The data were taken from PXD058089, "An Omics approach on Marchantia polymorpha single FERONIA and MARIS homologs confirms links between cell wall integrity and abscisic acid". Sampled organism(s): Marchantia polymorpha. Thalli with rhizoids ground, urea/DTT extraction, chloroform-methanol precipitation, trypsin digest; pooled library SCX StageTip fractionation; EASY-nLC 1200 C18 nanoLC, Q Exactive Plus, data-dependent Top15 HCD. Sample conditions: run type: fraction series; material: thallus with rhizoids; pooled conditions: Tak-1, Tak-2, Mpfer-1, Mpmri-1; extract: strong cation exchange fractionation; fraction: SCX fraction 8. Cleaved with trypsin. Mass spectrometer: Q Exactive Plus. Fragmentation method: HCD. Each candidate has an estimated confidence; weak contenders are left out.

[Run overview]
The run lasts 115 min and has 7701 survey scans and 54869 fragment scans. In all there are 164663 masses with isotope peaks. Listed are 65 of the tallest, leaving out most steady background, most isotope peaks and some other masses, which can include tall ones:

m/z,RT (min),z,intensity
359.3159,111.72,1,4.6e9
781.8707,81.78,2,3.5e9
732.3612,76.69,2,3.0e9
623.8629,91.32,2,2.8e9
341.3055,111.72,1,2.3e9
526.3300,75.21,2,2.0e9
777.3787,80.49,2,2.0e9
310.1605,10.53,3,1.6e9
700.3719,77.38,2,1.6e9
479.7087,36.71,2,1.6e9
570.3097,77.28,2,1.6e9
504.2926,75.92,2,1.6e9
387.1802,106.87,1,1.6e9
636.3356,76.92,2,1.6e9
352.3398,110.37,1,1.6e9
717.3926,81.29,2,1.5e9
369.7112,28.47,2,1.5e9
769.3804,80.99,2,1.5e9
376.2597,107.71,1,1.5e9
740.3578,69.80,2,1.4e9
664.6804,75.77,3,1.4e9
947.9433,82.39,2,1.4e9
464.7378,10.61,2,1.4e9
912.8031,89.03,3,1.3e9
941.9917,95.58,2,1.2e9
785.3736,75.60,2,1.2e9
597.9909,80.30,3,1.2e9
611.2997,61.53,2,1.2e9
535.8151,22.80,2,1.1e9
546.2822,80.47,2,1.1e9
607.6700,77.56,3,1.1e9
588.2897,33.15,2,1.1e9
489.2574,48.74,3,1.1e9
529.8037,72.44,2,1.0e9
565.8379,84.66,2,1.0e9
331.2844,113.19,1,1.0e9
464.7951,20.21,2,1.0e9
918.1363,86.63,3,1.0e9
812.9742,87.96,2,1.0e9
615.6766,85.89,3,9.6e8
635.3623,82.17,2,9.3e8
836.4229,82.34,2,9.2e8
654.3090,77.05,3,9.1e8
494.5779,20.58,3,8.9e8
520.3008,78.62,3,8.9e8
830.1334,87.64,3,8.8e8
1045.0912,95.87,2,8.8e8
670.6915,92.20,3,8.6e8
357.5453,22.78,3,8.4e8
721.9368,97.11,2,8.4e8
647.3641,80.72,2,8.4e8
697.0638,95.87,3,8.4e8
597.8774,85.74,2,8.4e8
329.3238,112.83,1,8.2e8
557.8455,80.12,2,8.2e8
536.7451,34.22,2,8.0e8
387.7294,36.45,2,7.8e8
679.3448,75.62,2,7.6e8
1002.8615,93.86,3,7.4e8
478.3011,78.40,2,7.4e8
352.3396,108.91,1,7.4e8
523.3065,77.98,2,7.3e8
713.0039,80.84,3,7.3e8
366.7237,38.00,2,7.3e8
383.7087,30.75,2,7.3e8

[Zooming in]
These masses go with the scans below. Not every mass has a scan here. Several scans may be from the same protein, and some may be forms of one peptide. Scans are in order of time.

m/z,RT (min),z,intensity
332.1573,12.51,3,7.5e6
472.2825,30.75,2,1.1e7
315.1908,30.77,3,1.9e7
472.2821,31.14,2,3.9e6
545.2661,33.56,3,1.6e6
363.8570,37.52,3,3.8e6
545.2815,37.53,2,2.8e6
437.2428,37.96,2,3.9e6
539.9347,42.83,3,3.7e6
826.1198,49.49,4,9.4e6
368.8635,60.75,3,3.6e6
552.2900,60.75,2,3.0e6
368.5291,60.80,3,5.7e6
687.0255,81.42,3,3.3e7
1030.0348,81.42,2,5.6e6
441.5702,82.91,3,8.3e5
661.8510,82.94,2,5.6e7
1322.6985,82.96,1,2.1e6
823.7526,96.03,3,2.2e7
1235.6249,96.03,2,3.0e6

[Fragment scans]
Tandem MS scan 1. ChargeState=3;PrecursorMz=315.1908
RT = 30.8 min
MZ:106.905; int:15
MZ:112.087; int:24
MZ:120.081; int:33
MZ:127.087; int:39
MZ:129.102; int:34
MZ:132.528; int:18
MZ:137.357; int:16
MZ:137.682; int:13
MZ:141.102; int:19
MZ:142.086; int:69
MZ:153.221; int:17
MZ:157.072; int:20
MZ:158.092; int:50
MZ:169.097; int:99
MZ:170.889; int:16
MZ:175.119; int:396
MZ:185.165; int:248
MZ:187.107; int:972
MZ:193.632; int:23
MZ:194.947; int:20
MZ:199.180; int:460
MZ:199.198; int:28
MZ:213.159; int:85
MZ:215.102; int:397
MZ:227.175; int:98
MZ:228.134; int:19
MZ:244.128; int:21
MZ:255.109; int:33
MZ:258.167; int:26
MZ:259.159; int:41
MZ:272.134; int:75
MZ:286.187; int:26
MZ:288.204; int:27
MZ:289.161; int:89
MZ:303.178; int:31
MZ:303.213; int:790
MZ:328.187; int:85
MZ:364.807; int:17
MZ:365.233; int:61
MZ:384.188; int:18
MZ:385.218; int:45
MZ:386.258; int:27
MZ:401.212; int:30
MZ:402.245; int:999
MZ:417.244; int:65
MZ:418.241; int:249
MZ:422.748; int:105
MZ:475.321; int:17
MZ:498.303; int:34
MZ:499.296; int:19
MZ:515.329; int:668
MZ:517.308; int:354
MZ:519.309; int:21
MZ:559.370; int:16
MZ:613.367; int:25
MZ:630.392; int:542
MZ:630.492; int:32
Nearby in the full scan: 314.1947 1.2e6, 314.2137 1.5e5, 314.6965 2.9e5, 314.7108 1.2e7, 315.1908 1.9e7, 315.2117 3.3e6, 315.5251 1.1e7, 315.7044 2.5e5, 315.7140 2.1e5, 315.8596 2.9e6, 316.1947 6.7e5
Peaks accounted for: y1 = 175.119, y2 = 303.213, y3 = 418.241, y4 = 517.308, y4 2+ = 259.159, y5 = 630.392, y6 2+ = 365.233, y7 2+ = 422.748, b2 = 215.102, y1-NH3 = 158.092, y2-NH3 = 286.187, y3-NH3 = 401.212, y4-H2O = 499.296, y5-NH3 = 613.367, a2 = 187.107, int VL-CO = 185.165, int VL = 213.159, int DK = 244.128, int DVL = 328.187, R-NH3 immonium = 112.087
Hits:
1. VDVLVDKR [secure, 99%]
From: Transaldolase (AXG93_593s1220, A0A176WR13)

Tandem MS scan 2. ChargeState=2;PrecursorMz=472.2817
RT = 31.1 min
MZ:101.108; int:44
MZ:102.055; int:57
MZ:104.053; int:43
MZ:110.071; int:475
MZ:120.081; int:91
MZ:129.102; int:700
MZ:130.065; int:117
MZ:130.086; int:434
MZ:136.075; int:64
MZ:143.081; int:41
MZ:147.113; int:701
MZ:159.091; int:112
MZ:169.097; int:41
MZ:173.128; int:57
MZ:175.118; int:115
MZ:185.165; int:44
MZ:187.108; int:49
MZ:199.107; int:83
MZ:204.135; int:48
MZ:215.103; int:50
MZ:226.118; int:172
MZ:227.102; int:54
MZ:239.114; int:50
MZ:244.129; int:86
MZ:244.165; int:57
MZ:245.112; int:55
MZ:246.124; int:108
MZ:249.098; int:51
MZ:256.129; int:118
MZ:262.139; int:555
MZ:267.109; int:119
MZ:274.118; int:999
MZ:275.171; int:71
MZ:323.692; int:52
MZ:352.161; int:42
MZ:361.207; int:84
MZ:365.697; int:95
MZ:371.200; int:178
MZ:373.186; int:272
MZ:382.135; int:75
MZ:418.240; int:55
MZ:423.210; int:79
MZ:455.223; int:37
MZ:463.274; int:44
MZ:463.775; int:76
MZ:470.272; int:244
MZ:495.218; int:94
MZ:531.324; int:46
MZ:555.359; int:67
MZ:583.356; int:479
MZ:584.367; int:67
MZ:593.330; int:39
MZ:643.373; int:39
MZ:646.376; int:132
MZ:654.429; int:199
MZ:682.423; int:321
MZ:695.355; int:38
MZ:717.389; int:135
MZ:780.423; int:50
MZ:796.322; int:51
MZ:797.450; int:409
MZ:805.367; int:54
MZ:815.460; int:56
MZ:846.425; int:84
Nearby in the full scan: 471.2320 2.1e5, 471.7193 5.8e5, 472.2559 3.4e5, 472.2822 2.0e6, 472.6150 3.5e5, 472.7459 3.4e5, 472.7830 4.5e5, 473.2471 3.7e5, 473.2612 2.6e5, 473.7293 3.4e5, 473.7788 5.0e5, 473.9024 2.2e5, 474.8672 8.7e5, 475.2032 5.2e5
Peaks accounted for: y1 = 147.113, y2 = 262.139, y3 = 361.207, b3 = 371.200, b4 = 470.272, b5 = 583.356, b6 = 682.423, b7 = 797.450, y1-H2O = 129.102, y1-NH3 = 130.086, y2-H2O = 244.129, y2-NH3 = 245.112, b7-NH3 = 780.423, a5 = 555.359, a6 = 654.429, p-H2O 2+ = 463.274, K immonium = 101.108
Hits:
1. RVDVLVDK [secure, 99%]
From: Transaldolase (AXG93_593s1220, A0A176WR13)

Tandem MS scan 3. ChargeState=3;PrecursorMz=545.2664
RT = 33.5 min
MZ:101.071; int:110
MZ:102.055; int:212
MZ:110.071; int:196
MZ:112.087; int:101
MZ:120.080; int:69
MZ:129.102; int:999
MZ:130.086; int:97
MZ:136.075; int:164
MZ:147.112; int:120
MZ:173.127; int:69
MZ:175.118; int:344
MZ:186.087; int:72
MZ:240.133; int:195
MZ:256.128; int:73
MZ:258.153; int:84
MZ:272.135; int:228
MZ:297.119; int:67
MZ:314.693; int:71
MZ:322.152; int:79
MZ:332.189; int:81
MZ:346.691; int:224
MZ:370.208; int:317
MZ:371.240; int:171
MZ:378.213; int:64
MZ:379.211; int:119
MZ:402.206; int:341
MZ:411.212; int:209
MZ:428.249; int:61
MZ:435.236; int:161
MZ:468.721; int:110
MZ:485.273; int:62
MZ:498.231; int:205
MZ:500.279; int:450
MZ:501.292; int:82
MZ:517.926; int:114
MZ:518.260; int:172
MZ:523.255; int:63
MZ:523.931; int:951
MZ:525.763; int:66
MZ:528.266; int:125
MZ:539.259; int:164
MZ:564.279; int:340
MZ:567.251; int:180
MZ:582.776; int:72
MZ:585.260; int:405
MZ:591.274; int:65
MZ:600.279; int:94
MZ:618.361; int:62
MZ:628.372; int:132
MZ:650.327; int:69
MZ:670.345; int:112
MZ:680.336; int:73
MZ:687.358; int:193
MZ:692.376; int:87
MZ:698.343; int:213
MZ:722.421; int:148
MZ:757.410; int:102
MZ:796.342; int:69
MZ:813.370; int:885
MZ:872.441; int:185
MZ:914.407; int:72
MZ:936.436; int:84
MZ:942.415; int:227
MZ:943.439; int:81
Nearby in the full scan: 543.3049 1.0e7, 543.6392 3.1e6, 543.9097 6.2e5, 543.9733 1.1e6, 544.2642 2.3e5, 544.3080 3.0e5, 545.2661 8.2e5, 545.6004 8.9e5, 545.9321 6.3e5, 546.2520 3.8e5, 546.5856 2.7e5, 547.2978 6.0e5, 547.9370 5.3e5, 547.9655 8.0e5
Peaks accounted for: y1 = 175.118, y2 = 322.152, y3 = 435.236, y4 = 564.279, y5 = 692.376, y5 2+ = 346.691, y6 2+ = 411.212, y7 = 936.436, y7 2+ = 468.721, b2 = 272.135, b4 = 498.231, b5 = 585.260, b6 = 698.343, b7 = 813.370, b8 = 942.415, b10 2+ = 600.279, y2-CH4SO = 258.153, y3-CH4SO = 371.240, y4-CH4SO = 500.279, y5-CH4SO = 628.372, y5-CH4SO 2+ = 314.693, y6-CH4SO 2+ = 379.211, y6-H2O 2+ = 402.206, y7-CH4SO = 872.441, b5-H2O = 567.251, b6-H2O = 680.336, b7-NH3 = 796.342, b10-H2O 2+ = 591.274, a6 = 670.345, p-CH4SO 3+ = 523.931, p-H2O 3+ = 539.259, int KEIM[Oxidation] = 518.260, E immonium = 102.055, R-NH3 immonium = 112.087
Hits:
1. RDPESLDEKEIM[Oxidation]R [secure, 99%]
From: Large ribosomal subunit protein mL54 (AXG93_620s1290, A0A176VSF3)

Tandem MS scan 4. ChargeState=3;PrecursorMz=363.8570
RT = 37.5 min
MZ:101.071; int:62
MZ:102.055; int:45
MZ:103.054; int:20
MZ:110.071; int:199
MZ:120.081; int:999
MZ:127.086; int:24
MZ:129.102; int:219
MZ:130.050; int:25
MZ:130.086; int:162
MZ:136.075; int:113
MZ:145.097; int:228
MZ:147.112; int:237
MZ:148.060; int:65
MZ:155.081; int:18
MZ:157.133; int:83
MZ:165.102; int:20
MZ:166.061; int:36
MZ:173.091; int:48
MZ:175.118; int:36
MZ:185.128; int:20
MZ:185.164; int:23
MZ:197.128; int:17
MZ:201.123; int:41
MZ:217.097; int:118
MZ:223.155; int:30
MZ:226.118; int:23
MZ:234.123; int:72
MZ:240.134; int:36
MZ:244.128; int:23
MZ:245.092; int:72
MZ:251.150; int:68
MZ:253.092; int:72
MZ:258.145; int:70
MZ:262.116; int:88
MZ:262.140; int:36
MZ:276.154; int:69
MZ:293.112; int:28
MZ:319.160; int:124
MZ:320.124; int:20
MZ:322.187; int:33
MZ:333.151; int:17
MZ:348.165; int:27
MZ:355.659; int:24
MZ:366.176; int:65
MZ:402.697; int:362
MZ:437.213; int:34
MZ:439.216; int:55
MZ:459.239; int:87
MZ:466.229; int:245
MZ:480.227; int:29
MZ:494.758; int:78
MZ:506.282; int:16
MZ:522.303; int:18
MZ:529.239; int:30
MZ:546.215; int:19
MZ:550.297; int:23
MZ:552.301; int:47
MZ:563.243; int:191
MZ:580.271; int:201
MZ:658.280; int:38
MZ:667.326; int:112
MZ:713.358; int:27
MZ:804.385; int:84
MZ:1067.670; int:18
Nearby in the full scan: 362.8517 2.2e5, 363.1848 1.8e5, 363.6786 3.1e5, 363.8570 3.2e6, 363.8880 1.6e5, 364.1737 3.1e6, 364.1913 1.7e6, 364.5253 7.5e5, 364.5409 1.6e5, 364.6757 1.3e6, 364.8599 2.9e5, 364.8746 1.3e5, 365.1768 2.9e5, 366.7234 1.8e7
Peaks accounted for: y1 = 147.112, y2 = 276.154, y3 = 439.216, y4 = 552.301, y5 = 667.326, y6 = 804.385, y6 2+ = 402.697, y7 2+ = 459.239, y8 2+ = 494.758, b2 = 173.091, y1-H2O = 129.102, y1-NH3 = 130.086, y2-H2O = 258.145, b2-H2O = 155.081, a2 = 145.097, int ALH = 322.187, int LHD = 366.176, int ALHD = 437.213, int HDLY = 529.239, E immonium = 102.055, H immonium = 110.071, Y immonium = 136.075
Hits:
1. TALHDLYEK [secure, 99%]
From: a variant or close relative of Transaldolase (AXG93_593s1220, A0A176WR13)

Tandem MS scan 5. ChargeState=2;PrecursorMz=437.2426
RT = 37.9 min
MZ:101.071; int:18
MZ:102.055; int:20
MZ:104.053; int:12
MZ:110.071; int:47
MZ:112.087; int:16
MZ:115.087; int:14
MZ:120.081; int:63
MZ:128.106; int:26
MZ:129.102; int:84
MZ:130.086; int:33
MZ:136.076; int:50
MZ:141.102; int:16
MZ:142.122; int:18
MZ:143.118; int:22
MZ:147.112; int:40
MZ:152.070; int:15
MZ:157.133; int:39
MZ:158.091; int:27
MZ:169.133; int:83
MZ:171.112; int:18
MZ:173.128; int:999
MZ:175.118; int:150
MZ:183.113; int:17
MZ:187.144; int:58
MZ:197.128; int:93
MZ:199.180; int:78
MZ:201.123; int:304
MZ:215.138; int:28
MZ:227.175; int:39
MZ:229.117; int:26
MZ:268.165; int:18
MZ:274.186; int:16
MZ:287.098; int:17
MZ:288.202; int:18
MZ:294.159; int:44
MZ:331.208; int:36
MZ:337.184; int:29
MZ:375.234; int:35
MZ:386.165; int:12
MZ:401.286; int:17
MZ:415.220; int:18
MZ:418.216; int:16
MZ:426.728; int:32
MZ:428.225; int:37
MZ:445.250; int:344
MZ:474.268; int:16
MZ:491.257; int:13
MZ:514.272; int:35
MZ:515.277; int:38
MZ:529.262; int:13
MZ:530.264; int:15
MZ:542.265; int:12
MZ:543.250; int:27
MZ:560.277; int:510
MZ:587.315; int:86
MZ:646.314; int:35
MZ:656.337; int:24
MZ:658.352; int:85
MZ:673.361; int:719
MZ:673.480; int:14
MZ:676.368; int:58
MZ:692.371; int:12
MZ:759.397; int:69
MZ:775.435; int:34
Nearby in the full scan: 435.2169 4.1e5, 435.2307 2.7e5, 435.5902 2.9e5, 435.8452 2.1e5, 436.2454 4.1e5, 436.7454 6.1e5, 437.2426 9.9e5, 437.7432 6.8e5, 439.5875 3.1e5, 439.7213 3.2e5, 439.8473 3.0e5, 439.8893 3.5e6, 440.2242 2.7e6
Peaks accounted for: y1 = 175.118, y2 = 274.186, y3 = 331.208, y4 = 445.250, y5 = 560.277, y6 = 673.361, y6 2+ = 337.184, b2 = 201.123, y1-NH3 = 158.091, y4-NH3 = 428.225, y5-H2O = 542.265, y5-NH3 = 543.250, y6-NH3 = 656.337, b2-H2O = 183.113, a2 = 173.128, int LI-CO = 199.180, int LI = 227.175, int ID = 229.117, int DNG = 287.098, int DNGV = 386.165, R-NH3 immonium = 112.087
Hits:
1. SLIDNGVR [secure, 99%]
From: Transaldolase (AXG93_593s1220, A0A176WR13)

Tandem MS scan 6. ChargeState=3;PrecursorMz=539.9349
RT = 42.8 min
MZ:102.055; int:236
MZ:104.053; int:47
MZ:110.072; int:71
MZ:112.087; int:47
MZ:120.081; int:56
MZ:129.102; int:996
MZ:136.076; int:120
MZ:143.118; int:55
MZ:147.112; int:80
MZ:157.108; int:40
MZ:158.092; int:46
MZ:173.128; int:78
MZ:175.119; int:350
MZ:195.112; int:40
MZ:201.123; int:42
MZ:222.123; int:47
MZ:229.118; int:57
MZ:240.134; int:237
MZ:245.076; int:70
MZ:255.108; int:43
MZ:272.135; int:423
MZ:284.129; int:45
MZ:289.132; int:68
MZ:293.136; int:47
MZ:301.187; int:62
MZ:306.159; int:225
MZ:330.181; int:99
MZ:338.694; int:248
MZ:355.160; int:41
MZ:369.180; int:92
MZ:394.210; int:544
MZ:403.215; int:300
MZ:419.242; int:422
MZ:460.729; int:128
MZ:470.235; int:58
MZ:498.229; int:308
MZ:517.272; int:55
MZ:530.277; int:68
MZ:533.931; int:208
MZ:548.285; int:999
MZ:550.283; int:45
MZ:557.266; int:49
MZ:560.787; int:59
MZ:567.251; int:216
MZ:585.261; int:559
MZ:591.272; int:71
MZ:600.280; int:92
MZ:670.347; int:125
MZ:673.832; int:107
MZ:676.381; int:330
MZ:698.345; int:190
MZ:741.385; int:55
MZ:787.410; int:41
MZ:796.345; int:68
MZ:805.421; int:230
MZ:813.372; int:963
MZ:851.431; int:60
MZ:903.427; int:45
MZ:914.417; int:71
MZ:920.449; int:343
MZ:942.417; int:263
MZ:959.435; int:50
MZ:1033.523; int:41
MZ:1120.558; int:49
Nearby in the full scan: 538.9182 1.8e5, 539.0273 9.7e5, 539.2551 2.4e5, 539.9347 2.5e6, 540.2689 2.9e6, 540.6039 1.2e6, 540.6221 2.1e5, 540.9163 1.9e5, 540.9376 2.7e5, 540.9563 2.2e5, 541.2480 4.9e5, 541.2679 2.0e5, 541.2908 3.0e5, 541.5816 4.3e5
Against scan 3, the neutral mass is about 15.99 Da lighter. Shared peaks include scan 3's b2, b4, b5, b6, b7, b8, b10 2+ and y1. Shifted by that mass, divided by the ion's charge: that scan's y2 to 306.159, y3 to 419.242, y4 to 548.285, y5 to 676.381, y5 2+ to 338.694.
Peaks accounted for: y1 = 175.119, y2 = 306.159, y3 = 419.242, y4 = 548.285, y5 = 676.381, y5 2+ = 338.694, y6 = 805.421, y6 2+ = 403.215, y7 = 920.449, y7 2+ = 460.729, y8 = 1033.523, y8 2+ = 517.272, y9 = 1120.558, y9 2+ = 560.787, y11 2+ = 673.832, b2 = 272.135, b4 = 498.229, b5 = 585.261, b5 2+ = 293.136, b6 = 698.345, b7 = 813.372, b8 = 942.417, b10 2+ = 600.280, y1-H2O = 157.108, y1-NH3 = 158.092, y2-NH3 = 289.132, y4-H2O = 530.277, y5-NH3 2+ = 330.181, y6-H2O = 787.410, y6-H2O 2+ = 394.210, y7-NH3 = 903.427, b2-NH3 = 255.108, b5-H2O = 567.251, b5-H2O 2+ = 284.129, b7-NH3 = 796.345, b10-H2O 2+ = 591.272, a4 = 470.235, a5 = 557.266, a6 = 670.347, a8 = 914.417, p-H2O 3+ = 533.931, int SL-CO = 173.128, int SL = 201.123, int LD = 229.118, int DE = 245.076, E immonium = 102.055, M immonium = 104.053, R-NH3 immonium = 112.087
Hits:
1. RDPESLDEKEIMR [secure, 99%]
From: Large ribosomal subunit protein mL54 (AXG93_620s1290, A0A176VSF3)

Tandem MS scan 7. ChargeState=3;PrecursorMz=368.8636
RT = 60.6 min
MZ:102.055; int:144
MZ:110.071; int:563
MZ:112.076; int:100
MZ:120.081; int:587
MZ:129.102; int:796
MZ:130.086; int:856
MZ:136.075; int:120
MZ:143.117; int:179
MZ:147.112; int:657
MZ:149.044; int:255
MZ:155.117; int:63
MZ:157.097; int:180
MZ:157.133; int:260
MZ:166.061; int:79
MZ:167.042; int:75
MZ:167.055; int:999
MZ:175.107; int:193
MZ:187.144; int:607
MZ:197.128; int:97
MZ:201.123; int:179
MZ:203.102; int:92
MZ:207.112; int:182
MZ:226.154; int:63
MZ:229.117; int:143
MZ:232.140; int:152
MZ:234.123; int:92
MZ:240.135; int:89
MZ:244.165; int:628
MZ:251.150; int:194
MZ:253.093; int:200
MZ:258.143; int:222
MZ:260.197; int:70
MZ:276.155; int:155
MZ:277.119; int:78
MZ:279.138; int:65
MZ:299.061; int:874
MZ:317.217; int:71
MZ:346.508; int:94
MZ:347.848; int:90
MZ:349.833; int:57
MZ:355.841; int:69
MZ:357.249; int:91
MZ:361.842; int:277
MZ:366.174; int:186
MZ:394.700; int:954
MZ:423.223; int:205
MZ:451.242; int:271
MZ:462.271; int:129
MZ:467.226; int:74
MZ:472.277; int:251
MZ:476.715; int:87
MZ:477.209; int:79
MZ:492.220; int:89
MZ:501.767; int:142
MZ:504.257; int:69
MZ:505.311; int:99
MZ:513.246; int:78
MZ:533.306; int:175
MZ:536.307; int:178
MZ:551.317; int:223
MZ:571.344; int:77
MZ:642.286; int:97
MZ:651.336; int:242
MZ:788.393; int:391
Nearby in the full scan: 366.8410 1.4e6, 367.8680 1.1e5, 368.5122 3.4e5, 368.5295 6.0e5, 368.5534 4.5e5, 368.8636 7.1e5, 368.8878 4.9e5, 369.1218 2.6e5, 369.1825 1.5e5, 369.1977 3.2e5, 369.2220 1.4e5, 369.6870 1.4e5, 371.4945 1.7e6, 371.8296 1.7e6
Peaks accounted for: y1 = 147.112, y2 = 276.155, y3 = 423.223, y4 = 536.307, y5 = 651.336, y6 = 788.393, y6 2+ = 394.700, y7 2+ = 451.242, y8 2+ = 501.767, b2 = 203.102, y1-H2O = 129.102, y1-NH3 = 130.086, y2-H2O = 258.143, a2 = 175.107, int LHD = 366.174, int TLHD = 467.226, int HDLF = 513.246, E immonium = 102.055, H immonium = 110.071, F immonium = 120.081
Hits:
1. TTLHDLFEK picked at isotope +1 [secure, 99%]
From: Transaldolase (AXG93_593s1220, A0A176WR13)

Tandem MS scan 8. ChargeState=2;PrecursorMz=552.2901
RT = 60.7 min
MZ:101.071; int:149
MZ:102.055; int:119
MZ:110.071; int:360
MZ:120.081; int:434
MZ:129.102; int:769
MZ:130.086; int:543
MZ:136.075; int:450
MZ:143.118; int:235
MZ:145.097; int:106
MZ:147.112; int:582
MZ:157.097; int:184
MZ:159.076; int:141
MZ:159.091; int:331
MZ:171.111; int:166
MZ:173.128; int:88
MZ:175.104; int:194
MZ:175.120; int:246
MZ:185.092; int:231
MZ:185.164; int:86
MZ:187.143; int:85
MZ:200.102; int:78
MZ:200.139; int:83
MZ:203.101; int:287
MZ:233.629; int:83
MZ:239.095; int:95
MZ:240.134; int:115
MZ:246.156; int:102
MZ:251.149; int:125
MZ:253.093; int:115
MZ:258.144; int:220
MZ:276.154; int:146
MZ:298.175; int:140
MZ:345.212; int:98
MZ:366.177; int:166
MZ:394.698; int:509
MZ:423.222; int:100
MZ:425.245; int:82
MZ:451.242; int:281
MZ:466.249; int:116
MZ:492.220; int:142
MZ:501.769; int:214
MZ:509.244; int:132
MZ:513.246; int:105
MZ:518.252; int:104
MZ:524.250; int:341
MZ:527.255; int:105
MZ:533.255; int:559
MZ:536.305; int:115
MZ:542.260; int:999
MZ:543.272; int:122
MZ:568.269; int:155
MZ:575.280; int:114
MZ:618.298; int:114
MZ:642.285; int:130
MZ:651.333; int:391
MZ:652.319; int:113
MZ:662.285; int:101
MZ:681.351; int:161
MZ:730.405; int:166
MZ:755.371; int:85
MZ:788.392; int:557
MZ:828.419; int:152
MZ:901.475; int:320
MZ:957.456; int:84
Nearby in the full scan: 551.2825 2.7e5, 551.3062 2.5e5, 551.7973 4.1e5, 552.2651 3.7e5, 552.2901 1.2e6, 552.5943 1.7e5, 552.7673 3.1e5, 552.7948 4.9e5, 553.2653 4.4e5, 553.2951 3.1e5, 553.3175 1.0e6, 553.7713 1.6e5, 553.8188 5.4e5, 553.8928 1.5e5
Peaks accounted for: y1 = 147.112, y2 = 276.154, y3 = 423.222, y4 = 536.305, y5 = 651.333, y6 = 788.392, y6 2+ = 394.698, y7 = 901.475, y7 2+ = 451.242, y8 2+ = 501.769, b2 = 203.101, b5 = 568.269, b6 = 681.351, b7 = 828.419, b8 = 957.456, y1-H2O = 129.102, y1-NH3 = 130.086, y2-H2O = 258.144, b2-H2O = 185.092, b3-H2O = 298.175, a2 = 175.104, int LH = 251.149, int HD = 253.093, int LHD = 366.177, int HDLF = 513.246, E immonium = 102.055, H immonium = 110.071, F immonium = 120.081
Hits:
1. TTLHDLFEK [secure, 99%]
From: Transaldolase (AXG93_593s1220, A0A176WR13)

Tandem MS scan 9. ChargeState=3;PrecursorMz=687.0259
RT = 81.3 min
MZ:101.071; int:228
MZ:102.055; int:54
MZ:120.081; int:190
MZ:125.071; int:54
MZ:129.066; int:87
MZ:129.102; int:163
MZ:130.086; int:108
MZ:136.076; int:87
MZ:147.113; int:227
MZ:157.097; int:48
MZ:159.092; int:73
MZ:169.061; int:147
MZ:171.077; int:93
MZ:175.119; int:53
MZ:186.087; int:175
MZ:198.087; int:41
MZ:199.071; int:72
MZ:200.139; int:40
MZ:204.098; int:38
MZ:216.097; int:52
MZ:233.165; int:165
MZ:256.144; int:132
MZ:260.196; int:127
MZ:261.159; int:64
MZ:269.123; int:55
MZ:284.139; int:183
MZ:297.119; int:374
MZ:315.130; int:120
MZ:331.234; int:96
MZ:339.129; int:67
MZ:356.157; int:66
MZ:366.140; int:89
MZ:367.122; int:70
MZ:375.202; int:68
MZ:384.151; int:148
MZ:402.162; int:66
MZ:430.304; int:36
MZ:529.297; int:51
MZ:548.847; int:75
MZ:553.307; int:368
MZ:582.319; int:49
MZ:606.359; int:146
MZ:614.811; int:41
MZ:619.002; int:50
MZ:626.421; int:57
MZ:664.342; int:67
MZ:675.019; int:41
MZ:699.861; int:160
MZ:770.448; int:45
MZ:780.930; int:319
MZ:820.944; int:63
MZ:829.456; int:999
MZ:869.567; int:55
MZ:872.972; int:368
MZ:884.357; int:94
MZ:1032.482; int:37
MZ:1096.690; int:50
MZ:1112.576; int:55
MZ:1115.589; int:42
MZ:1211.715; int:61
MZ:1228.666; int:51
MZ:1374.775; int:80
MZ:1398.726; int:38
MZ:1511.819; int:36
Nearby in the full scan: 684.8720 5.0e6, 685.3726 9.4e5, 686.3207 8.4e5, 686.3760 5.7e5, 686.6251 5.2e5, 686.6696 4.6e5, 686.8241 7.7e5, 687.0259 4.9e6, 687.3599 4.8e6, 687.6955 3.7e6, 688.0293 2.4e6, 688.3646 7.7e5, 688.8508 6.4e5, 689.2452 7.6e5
Peaks accounted for: y1 = 147.113, y2 = 260.196, y3 = 331.234, y4 = 430.304, y6 = 626.421, y10 = 1096.690, y10 2+ = 548.847, y11 = 1211.715, y11 2+ = 606.359, y12 = 1374.775, y13 2+ = 780.930, y14 2+ = 829.456, y15 2+ = 872.972, y15 3+ = 582.319, b3 = 315.130, b4 = 402.162, y1-H2O = 129.102, y1-NH3 = 130.086, y14-NH3 2+ = 820.944, b2-H2O = 169.061, b3-H2O = 297.119, b4-H2O = 384.151, a1 = 102.055, int GQ = 186.087, int QS-H2O = 198.087, int QS = 216.097, int PW-CO = 256.144, int PW = 284.139, Q immonium = 101.071, Y immonium = 136.076, W immonium = 159.092
Hits:
1. EGQSPWYDNLSRPVVALK [secure, 99%]
From: Transaldolase (AXG93_593s1220, A0A176WR13)

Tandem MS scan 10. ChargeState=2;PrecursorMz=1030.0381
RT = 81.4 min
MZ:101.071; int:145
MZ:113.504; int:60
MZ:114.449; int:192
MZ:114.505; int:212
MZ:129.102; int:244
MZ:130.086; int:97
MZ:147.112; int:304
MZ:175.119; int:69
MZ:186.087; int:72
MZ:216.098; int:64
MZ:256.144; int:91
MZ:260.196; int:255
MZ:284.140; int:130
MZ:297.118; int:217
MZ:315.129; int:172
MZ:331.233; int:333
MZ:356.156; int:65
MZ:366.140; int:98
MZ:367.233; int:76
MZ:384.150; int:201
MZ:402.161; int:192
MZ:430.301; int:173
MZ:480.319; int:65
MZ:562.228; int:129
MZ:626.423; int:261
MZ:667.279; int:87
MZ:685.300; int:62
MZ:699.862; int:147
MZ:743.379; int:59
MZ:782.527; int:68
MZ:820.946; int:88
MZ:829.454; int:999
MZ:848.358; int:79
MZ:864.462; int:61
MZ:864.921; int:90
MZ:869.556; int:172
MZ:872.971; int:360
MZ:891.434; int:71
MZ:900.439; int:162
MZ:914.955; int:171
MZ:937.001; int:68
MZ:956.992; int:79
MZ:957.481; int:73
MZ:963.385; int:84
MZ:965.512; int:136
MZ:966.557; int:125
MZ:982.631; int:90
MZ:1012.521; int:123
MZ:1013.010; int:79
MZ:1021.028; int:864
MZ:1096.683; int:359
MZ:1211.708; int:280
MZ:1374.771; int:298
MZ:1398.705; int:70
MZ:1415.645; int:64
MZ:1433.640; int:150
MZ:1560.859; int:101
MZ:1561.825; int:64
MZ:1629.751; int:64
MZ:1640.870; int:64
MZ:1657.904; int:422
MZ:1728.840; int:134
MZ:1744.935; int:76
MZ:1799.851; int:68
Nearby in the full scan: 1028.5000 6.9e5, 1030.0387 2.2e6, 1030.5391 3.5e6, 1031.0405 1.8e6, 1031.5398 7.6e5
The same neutral mass as scan 9, in a different charge state and at about the same time. Recurring here: scan 9's y3, y4, y6, y10, y11, y12, y14 2+ and y15 2+.
Peaks accounted for: y1 = 147.112, y2 = 260.196, y3 = 331.233, y4 = 430.301, y6 = 626.423, y7 = 782.527, y8 = 869.556, y9 = 982.631, y10 = 1096.683, y11 = 1211.708, y12 = 1374.771, y13 = 1560.859, y14 = 1657.904, y14 2+ = 829.454, y15 = 1744.935, y15 2+ = 872.971, y16 2+ = 937.001, y17 2+ = 965.512, b3 = 315.129, b4 = 402.161, b6 = 685.300, b7 = 848.358, b8 = 963.385, b12 = 1433.640, b14 = 1629.751, b15 = 1728.840, b15 2+ = 864.921, b16 = 1799.851, b16 2+ = 900.439, y1-H2O = 129.102, y1-NH3 = 130.086, y14-NH3 = 1640.870, y14-NH3 2+ = 820.946, y15-NH3 2+ = 864.462, b3-H2O = 297.118, b4-H2O = 384.150, b6-H2O = 667.279, b12-H2O = 1415.645, b16-H2O 2+ = 891.434, p-H2O 2+ = 1021.028, int GQ = 186.087, int QS = 216.098, int PW-CO = 256.144, int PW = 284.140, int PVVA = 367.233, int PVVAL = 480.319, int PWYD = 562.228, Q immonium = 101.071
Hits:
1. EGQSPWYDNLSRPVVALK [secure, 99%]
From: Transaldolase (AXG93_593s1220, A0A176WR13)

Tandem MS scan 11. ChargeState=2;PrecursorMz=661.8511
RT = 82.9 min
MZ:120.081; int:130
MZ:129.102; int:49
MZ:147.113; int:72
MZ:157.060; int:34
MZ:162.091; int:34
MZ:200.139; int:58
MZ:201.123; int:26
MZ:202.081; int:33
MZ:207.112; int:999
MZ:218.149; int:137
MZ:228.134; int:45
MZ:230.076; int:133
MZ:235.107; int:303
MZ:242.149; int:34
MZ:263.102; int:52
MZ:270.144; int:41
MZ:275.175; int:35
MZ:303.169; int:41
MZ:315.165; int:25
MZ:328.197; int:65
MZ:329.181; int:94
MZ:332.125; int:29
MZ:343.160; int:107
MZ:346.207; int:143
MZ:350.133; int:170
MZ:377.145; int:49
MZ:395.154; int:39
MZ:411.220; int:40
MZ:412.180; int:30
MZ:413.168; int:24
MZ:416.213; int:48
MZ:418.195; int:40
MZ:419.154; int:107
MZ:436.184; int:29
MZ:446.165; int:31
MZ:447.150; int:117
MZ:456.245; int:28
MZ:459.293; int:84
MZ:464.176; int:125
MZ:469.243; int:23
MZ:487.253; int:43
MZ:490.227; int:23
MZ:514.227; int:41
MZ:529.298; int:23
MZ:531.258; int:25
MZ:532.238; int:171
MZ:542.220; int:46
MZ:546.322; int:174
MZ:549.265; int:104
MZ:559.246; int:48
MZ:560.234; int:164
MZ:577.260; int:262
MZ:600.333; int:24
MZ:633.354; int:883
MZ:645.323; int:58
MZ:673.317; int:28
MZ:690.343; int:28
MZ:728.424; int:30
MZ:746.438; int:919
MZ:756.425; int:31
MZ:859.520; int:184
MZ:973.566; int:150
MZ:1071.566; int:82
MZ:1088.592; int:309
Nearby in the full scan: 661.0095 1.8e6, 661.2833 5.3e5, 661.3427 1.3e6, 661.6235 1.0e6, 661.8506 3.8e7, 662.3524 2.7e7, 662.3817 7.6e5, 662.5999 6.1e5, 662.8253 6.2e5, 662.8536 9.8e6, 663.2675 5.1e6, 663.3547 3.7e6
Peaks accounted for: y1 = 147.113, y2 = 218.149, y3 = 346.207, y4 = 459.293, y5 = 546.322, y6 = 633.354, y7 = 746.438, y8 = 859.520, y9 = 973.566, y10 = 1088.592, b2 = 235.107, b3 = 350.133, b4 = 464.176, b5 = 577.260, b6 = 690.343, y1-H2O = 129.102, y2-H2O = 200.139, y2-NH3 = 201.123, y3-H2O = 328.197, y3-NH3 = 329.181, y5-NH3 = 529.298, y7-H2O = 728.424, y10-NH3 = 1071.566, b3-H2O = 332.125, b4-H2O = 446.165, b4-NH3 = 447.150, b5-H2O = 559.246, b5-NH3 = 560.234, b6-NH3 = 673.317, a2 = 207.112, a4 = 436.184, a5 = 549.265, int DN-CO = 202.081, int NL = 228.134, int DN = 230.076, int LQ = 242.149, int FD = 263.102, int DNL = 343.160, int FDN = 377.145, int SSLQ = 416.213, int DNLI = 456.245, int FDNL = 490.227, F immonium = 120.081
Hits:
1. SFDNLISSLQAK [secure, 99%]
From: Transaldolase (AXG93_593s1220, A0A176WR13)

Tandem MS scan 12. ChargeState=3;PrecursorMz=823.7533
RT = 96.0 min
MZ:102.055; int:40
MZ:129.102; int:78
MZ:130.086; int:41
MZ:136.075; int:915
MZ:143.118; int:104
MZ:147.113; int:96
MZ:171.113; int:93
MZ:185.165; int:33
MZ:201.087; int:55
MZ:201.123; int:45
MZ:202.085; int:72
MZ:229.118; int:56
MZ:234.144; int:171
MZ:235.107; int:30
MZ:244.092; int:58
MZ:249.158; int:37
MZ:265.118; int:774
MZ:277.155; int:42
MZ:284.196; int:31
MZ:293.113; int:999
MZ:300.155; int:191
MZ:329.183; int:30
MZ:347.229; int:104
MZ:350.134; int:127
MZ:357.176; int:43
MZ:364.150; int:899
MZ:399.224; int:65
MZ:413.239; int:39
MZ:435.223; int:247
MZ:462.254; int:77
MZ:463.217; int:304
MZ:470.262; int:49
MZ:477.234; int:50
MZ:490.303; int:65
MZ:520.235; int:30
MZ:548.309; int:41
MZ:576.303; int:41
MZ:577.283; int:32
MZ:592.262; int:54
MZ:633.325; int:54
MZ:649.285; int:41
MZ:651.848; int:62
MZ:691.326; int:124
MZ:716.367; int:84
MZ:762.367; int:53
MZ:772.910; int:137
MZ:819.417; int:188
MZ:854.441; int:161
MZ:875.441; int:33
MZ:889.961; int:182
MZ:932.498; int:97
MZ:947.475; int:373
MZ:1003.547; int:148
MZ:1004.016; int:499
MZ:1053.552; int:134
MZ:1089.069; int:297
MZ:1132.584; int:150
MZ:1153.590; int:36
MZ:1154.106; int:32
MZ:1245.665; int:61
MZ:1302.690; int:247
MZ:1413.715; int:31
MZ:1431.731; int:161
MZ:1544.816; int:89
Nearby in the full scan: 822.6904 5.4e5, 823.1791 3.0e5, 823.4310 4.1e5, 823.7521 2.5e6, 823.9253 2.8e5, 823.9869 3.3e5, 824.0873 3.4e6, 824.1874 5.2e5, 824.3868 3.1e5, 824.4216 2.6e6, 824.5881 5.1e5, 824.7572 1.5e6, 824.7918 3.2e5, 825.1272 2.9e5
Peaks accounted for: y1 = 147.113, y2 = 234.144, y3 = 347.229, y4 = 462.254, y5 = 577.283, y7 = 819.417, y8 = 932.498, y9 = 1003.547, y10 = 1132.584, y11 = 1245.665, y12 = 1302.690, y12 2+ = 651.848, y13 = 1431.731, y13 2+ = 716.367, y14 = 1544.816, y14 2+ = 772.910, y15 2+ = 854.441, y17 2+ = 947.475, y18 2+ = 1004.016, y19 2+ = 1053.552, y20 2+ = 1089.069, y21 2+ = 1153.590, b2 = 293.113, b3 = 364.150, b4 = 463.217, b5 = 576.303, b6 = 691.326, b7 = 762.367, b16 2+ = 889.961, y1-H2O = 129.102, y1-NH3 = 130.086, y13-H2O = 1413.715, a2 = 265.118, a4 = 435.223, a5 = 548.309, int AV-CO = 143.118, int AV = 171.113, int EA = 201.087, int LS = 201.123, int ID = 229.118, int AY = 235.107, int YL-CO = 249.158, int YL = 277.155, int AVI = 284.196, int EAV = 300.155, int DAY = 350.134, int AVID = 399.224, int EAVI = 413.239, int AYLE = 477.234, E immonium = 102.055, Y immonium = 136.075
Hits:
1. YEAVIDAYLEGLEAIKNDDLSK [secure, 99%]
From: Transaldolase (AXG93_593s1220, A0A176WR13)

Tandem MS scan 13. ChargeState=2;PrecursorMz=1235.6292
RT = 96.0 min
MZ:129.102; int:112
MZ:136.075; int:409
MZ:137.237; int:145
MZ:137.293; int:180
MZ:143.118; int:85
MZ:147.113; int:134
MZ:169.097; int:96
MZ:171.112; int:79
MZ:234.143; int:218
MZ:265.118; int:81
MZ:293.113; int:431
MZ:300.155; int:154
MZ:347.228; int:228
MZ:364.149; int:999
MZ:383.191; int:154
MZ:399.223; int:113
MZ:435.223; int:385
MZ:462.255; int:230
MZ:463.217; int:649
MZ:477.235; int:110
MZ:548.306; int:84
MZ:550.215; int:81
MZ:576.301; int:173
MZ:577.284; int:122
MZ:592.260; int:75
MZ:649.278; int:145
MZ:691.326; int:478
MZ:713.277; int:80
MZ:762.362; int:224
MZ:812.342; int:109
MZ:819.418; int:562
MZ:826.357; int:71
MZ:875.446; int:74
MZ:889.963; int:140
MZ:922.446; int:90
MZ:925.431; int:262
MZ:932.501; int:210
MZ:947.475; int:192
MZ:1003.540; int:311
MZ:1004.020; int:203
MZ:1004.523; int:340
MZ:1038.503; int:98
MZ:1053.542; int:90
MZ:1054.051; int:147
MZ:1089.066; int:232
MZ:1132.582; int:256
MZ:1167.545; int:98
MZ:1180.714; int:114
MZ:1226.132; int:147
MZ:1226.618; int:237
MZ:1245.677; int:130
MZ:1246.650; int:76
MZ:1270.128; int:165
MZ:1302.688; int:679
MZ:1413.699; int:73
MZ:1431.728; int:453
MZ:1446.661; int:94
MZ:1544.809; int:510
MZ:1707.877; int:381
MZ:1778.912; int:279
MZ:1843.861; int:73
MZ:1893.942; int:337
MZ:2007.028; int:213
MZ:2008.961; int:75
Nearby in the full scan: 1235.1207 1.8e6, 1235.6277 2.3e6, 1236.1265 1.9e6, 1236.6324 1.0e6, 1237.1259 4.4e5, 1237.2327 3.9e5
Peaks accounted for: y1 = 147.113, y2 = 234.143, y3 = 347.228, y4 = 462.255, y5 = 577.284, y7 = 819.418, y8 = 932.501, y9 = 1003.540, y10 = 1132.582, y12 = 1302.688, y13 = 1431.728, y14 = 1544.809, y15 = 1707.877, y17 = 1893.942, y17 2+ = 947.475, y18 = 2007.028, y18 2+ = 1004.020, y19 2+ = 1053.542, y20 2+ = 1089.066, b2 = 293.113, b3 = 364.149, b4 = 463.217, b5 = 576.301, b6 = 691.326, b7 = 762.362, b8 = 925.431, b9 = 1038.503, b10 = 1167.545, b16 = 1778.912, b16 2+ = 889.963, y1-H2O = 129.102, a2 = 265.118, a4 = 435.223, a5 = 548.306, int AV-CO = 143.118, int AV = 171.112, int EAV = 300.155, int AVID = 399.223, int AYLE = 477.235, Y immonium = 136.075, y18 2+ isotope = 1004.523, y19 2+ isotope = 1054.051
Hits:
1. YEAVIDAYLEGLEAIKNDDLSK picked at isotope +1 [secure, 99%]
From: Transaldolase (AXG93_593s1220, A0A176WR13)

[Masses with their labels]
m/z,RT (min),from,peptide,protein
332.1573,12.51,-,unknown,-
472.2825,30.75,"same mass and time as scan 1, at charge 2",VDVLVDKR,Transaldolase (A0A176WR13)
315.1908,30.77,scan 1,VDVLVDKR,Transaldolase (A0A176WR13)
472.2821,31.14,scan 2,RVDVLVDK,Transaldolase (A0A176WR13)
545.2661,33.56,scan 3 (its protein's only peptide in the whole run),RDPESLDEKEIM[Oxidation]R,Large ribosomal subunit protein mL54 (A0A176VSF3) (rests on one peptide)
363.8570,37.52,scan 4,TALHDLYEK,a variant or close relative of Transaldolase (A0A176WR13)
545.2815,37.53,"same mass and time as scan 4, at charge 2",TALHDLYEK,a variant or close relative of Transaldolase (A0A176WR13)
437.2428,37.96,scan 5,SLIDNGVR,Transaldolase (A0A176WR13)
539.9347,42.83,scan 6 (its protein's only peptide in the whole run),RDPESLDEKEIMR,Large ribosomal subunit protein mL54 (A0A176VSF3) (rests on one peptide)
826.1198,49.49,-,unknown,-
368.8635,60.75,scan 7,TTLHDLFEK picked at isotope +1,Transaldolase (A0A176WR13)
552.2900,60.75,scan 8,TTLHDLFEK,Transaldolase (A0A176WR13)
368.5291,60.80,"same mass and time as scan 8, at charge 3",TTLHDLFEK,Transaldolase (A0A176WR13)
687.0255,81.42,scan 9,EGQSPWYDNLSRPVVALK,Transaldolase (A0A176WR13)
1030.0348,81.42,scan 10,EGQSPWYDNLSRPVVALK,Transaldolase (A0A176WR13)
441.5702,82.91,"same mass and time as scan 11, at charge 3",SFDNLISSLQAK,Transaldolase (A0A176WR13)
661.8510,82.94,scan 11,SFDNLISSLQAK,Transaldolase (A0A176WR13)
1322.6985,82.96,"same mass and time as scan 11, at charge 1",SFDNLISSLQAK,Transaldolase (A0A176WR13)
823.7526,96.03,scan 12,YEAVIDAYLEGLEAIKNDDLSK,Transaldolase (A0A176WR13)
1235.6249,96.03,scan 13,YEAVIDAYLEGLEAIKNDDLSK picked at isotope +1,Transaldolase (A0A176WR13)

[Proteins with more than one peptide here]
- Scans 1, 2, 4, 5, 7, 8, 9, 10, 11, 12 and 13: 8 peptides of Transaldolase (AXG93_593s1220, A0A176WR13) or of its close relatives.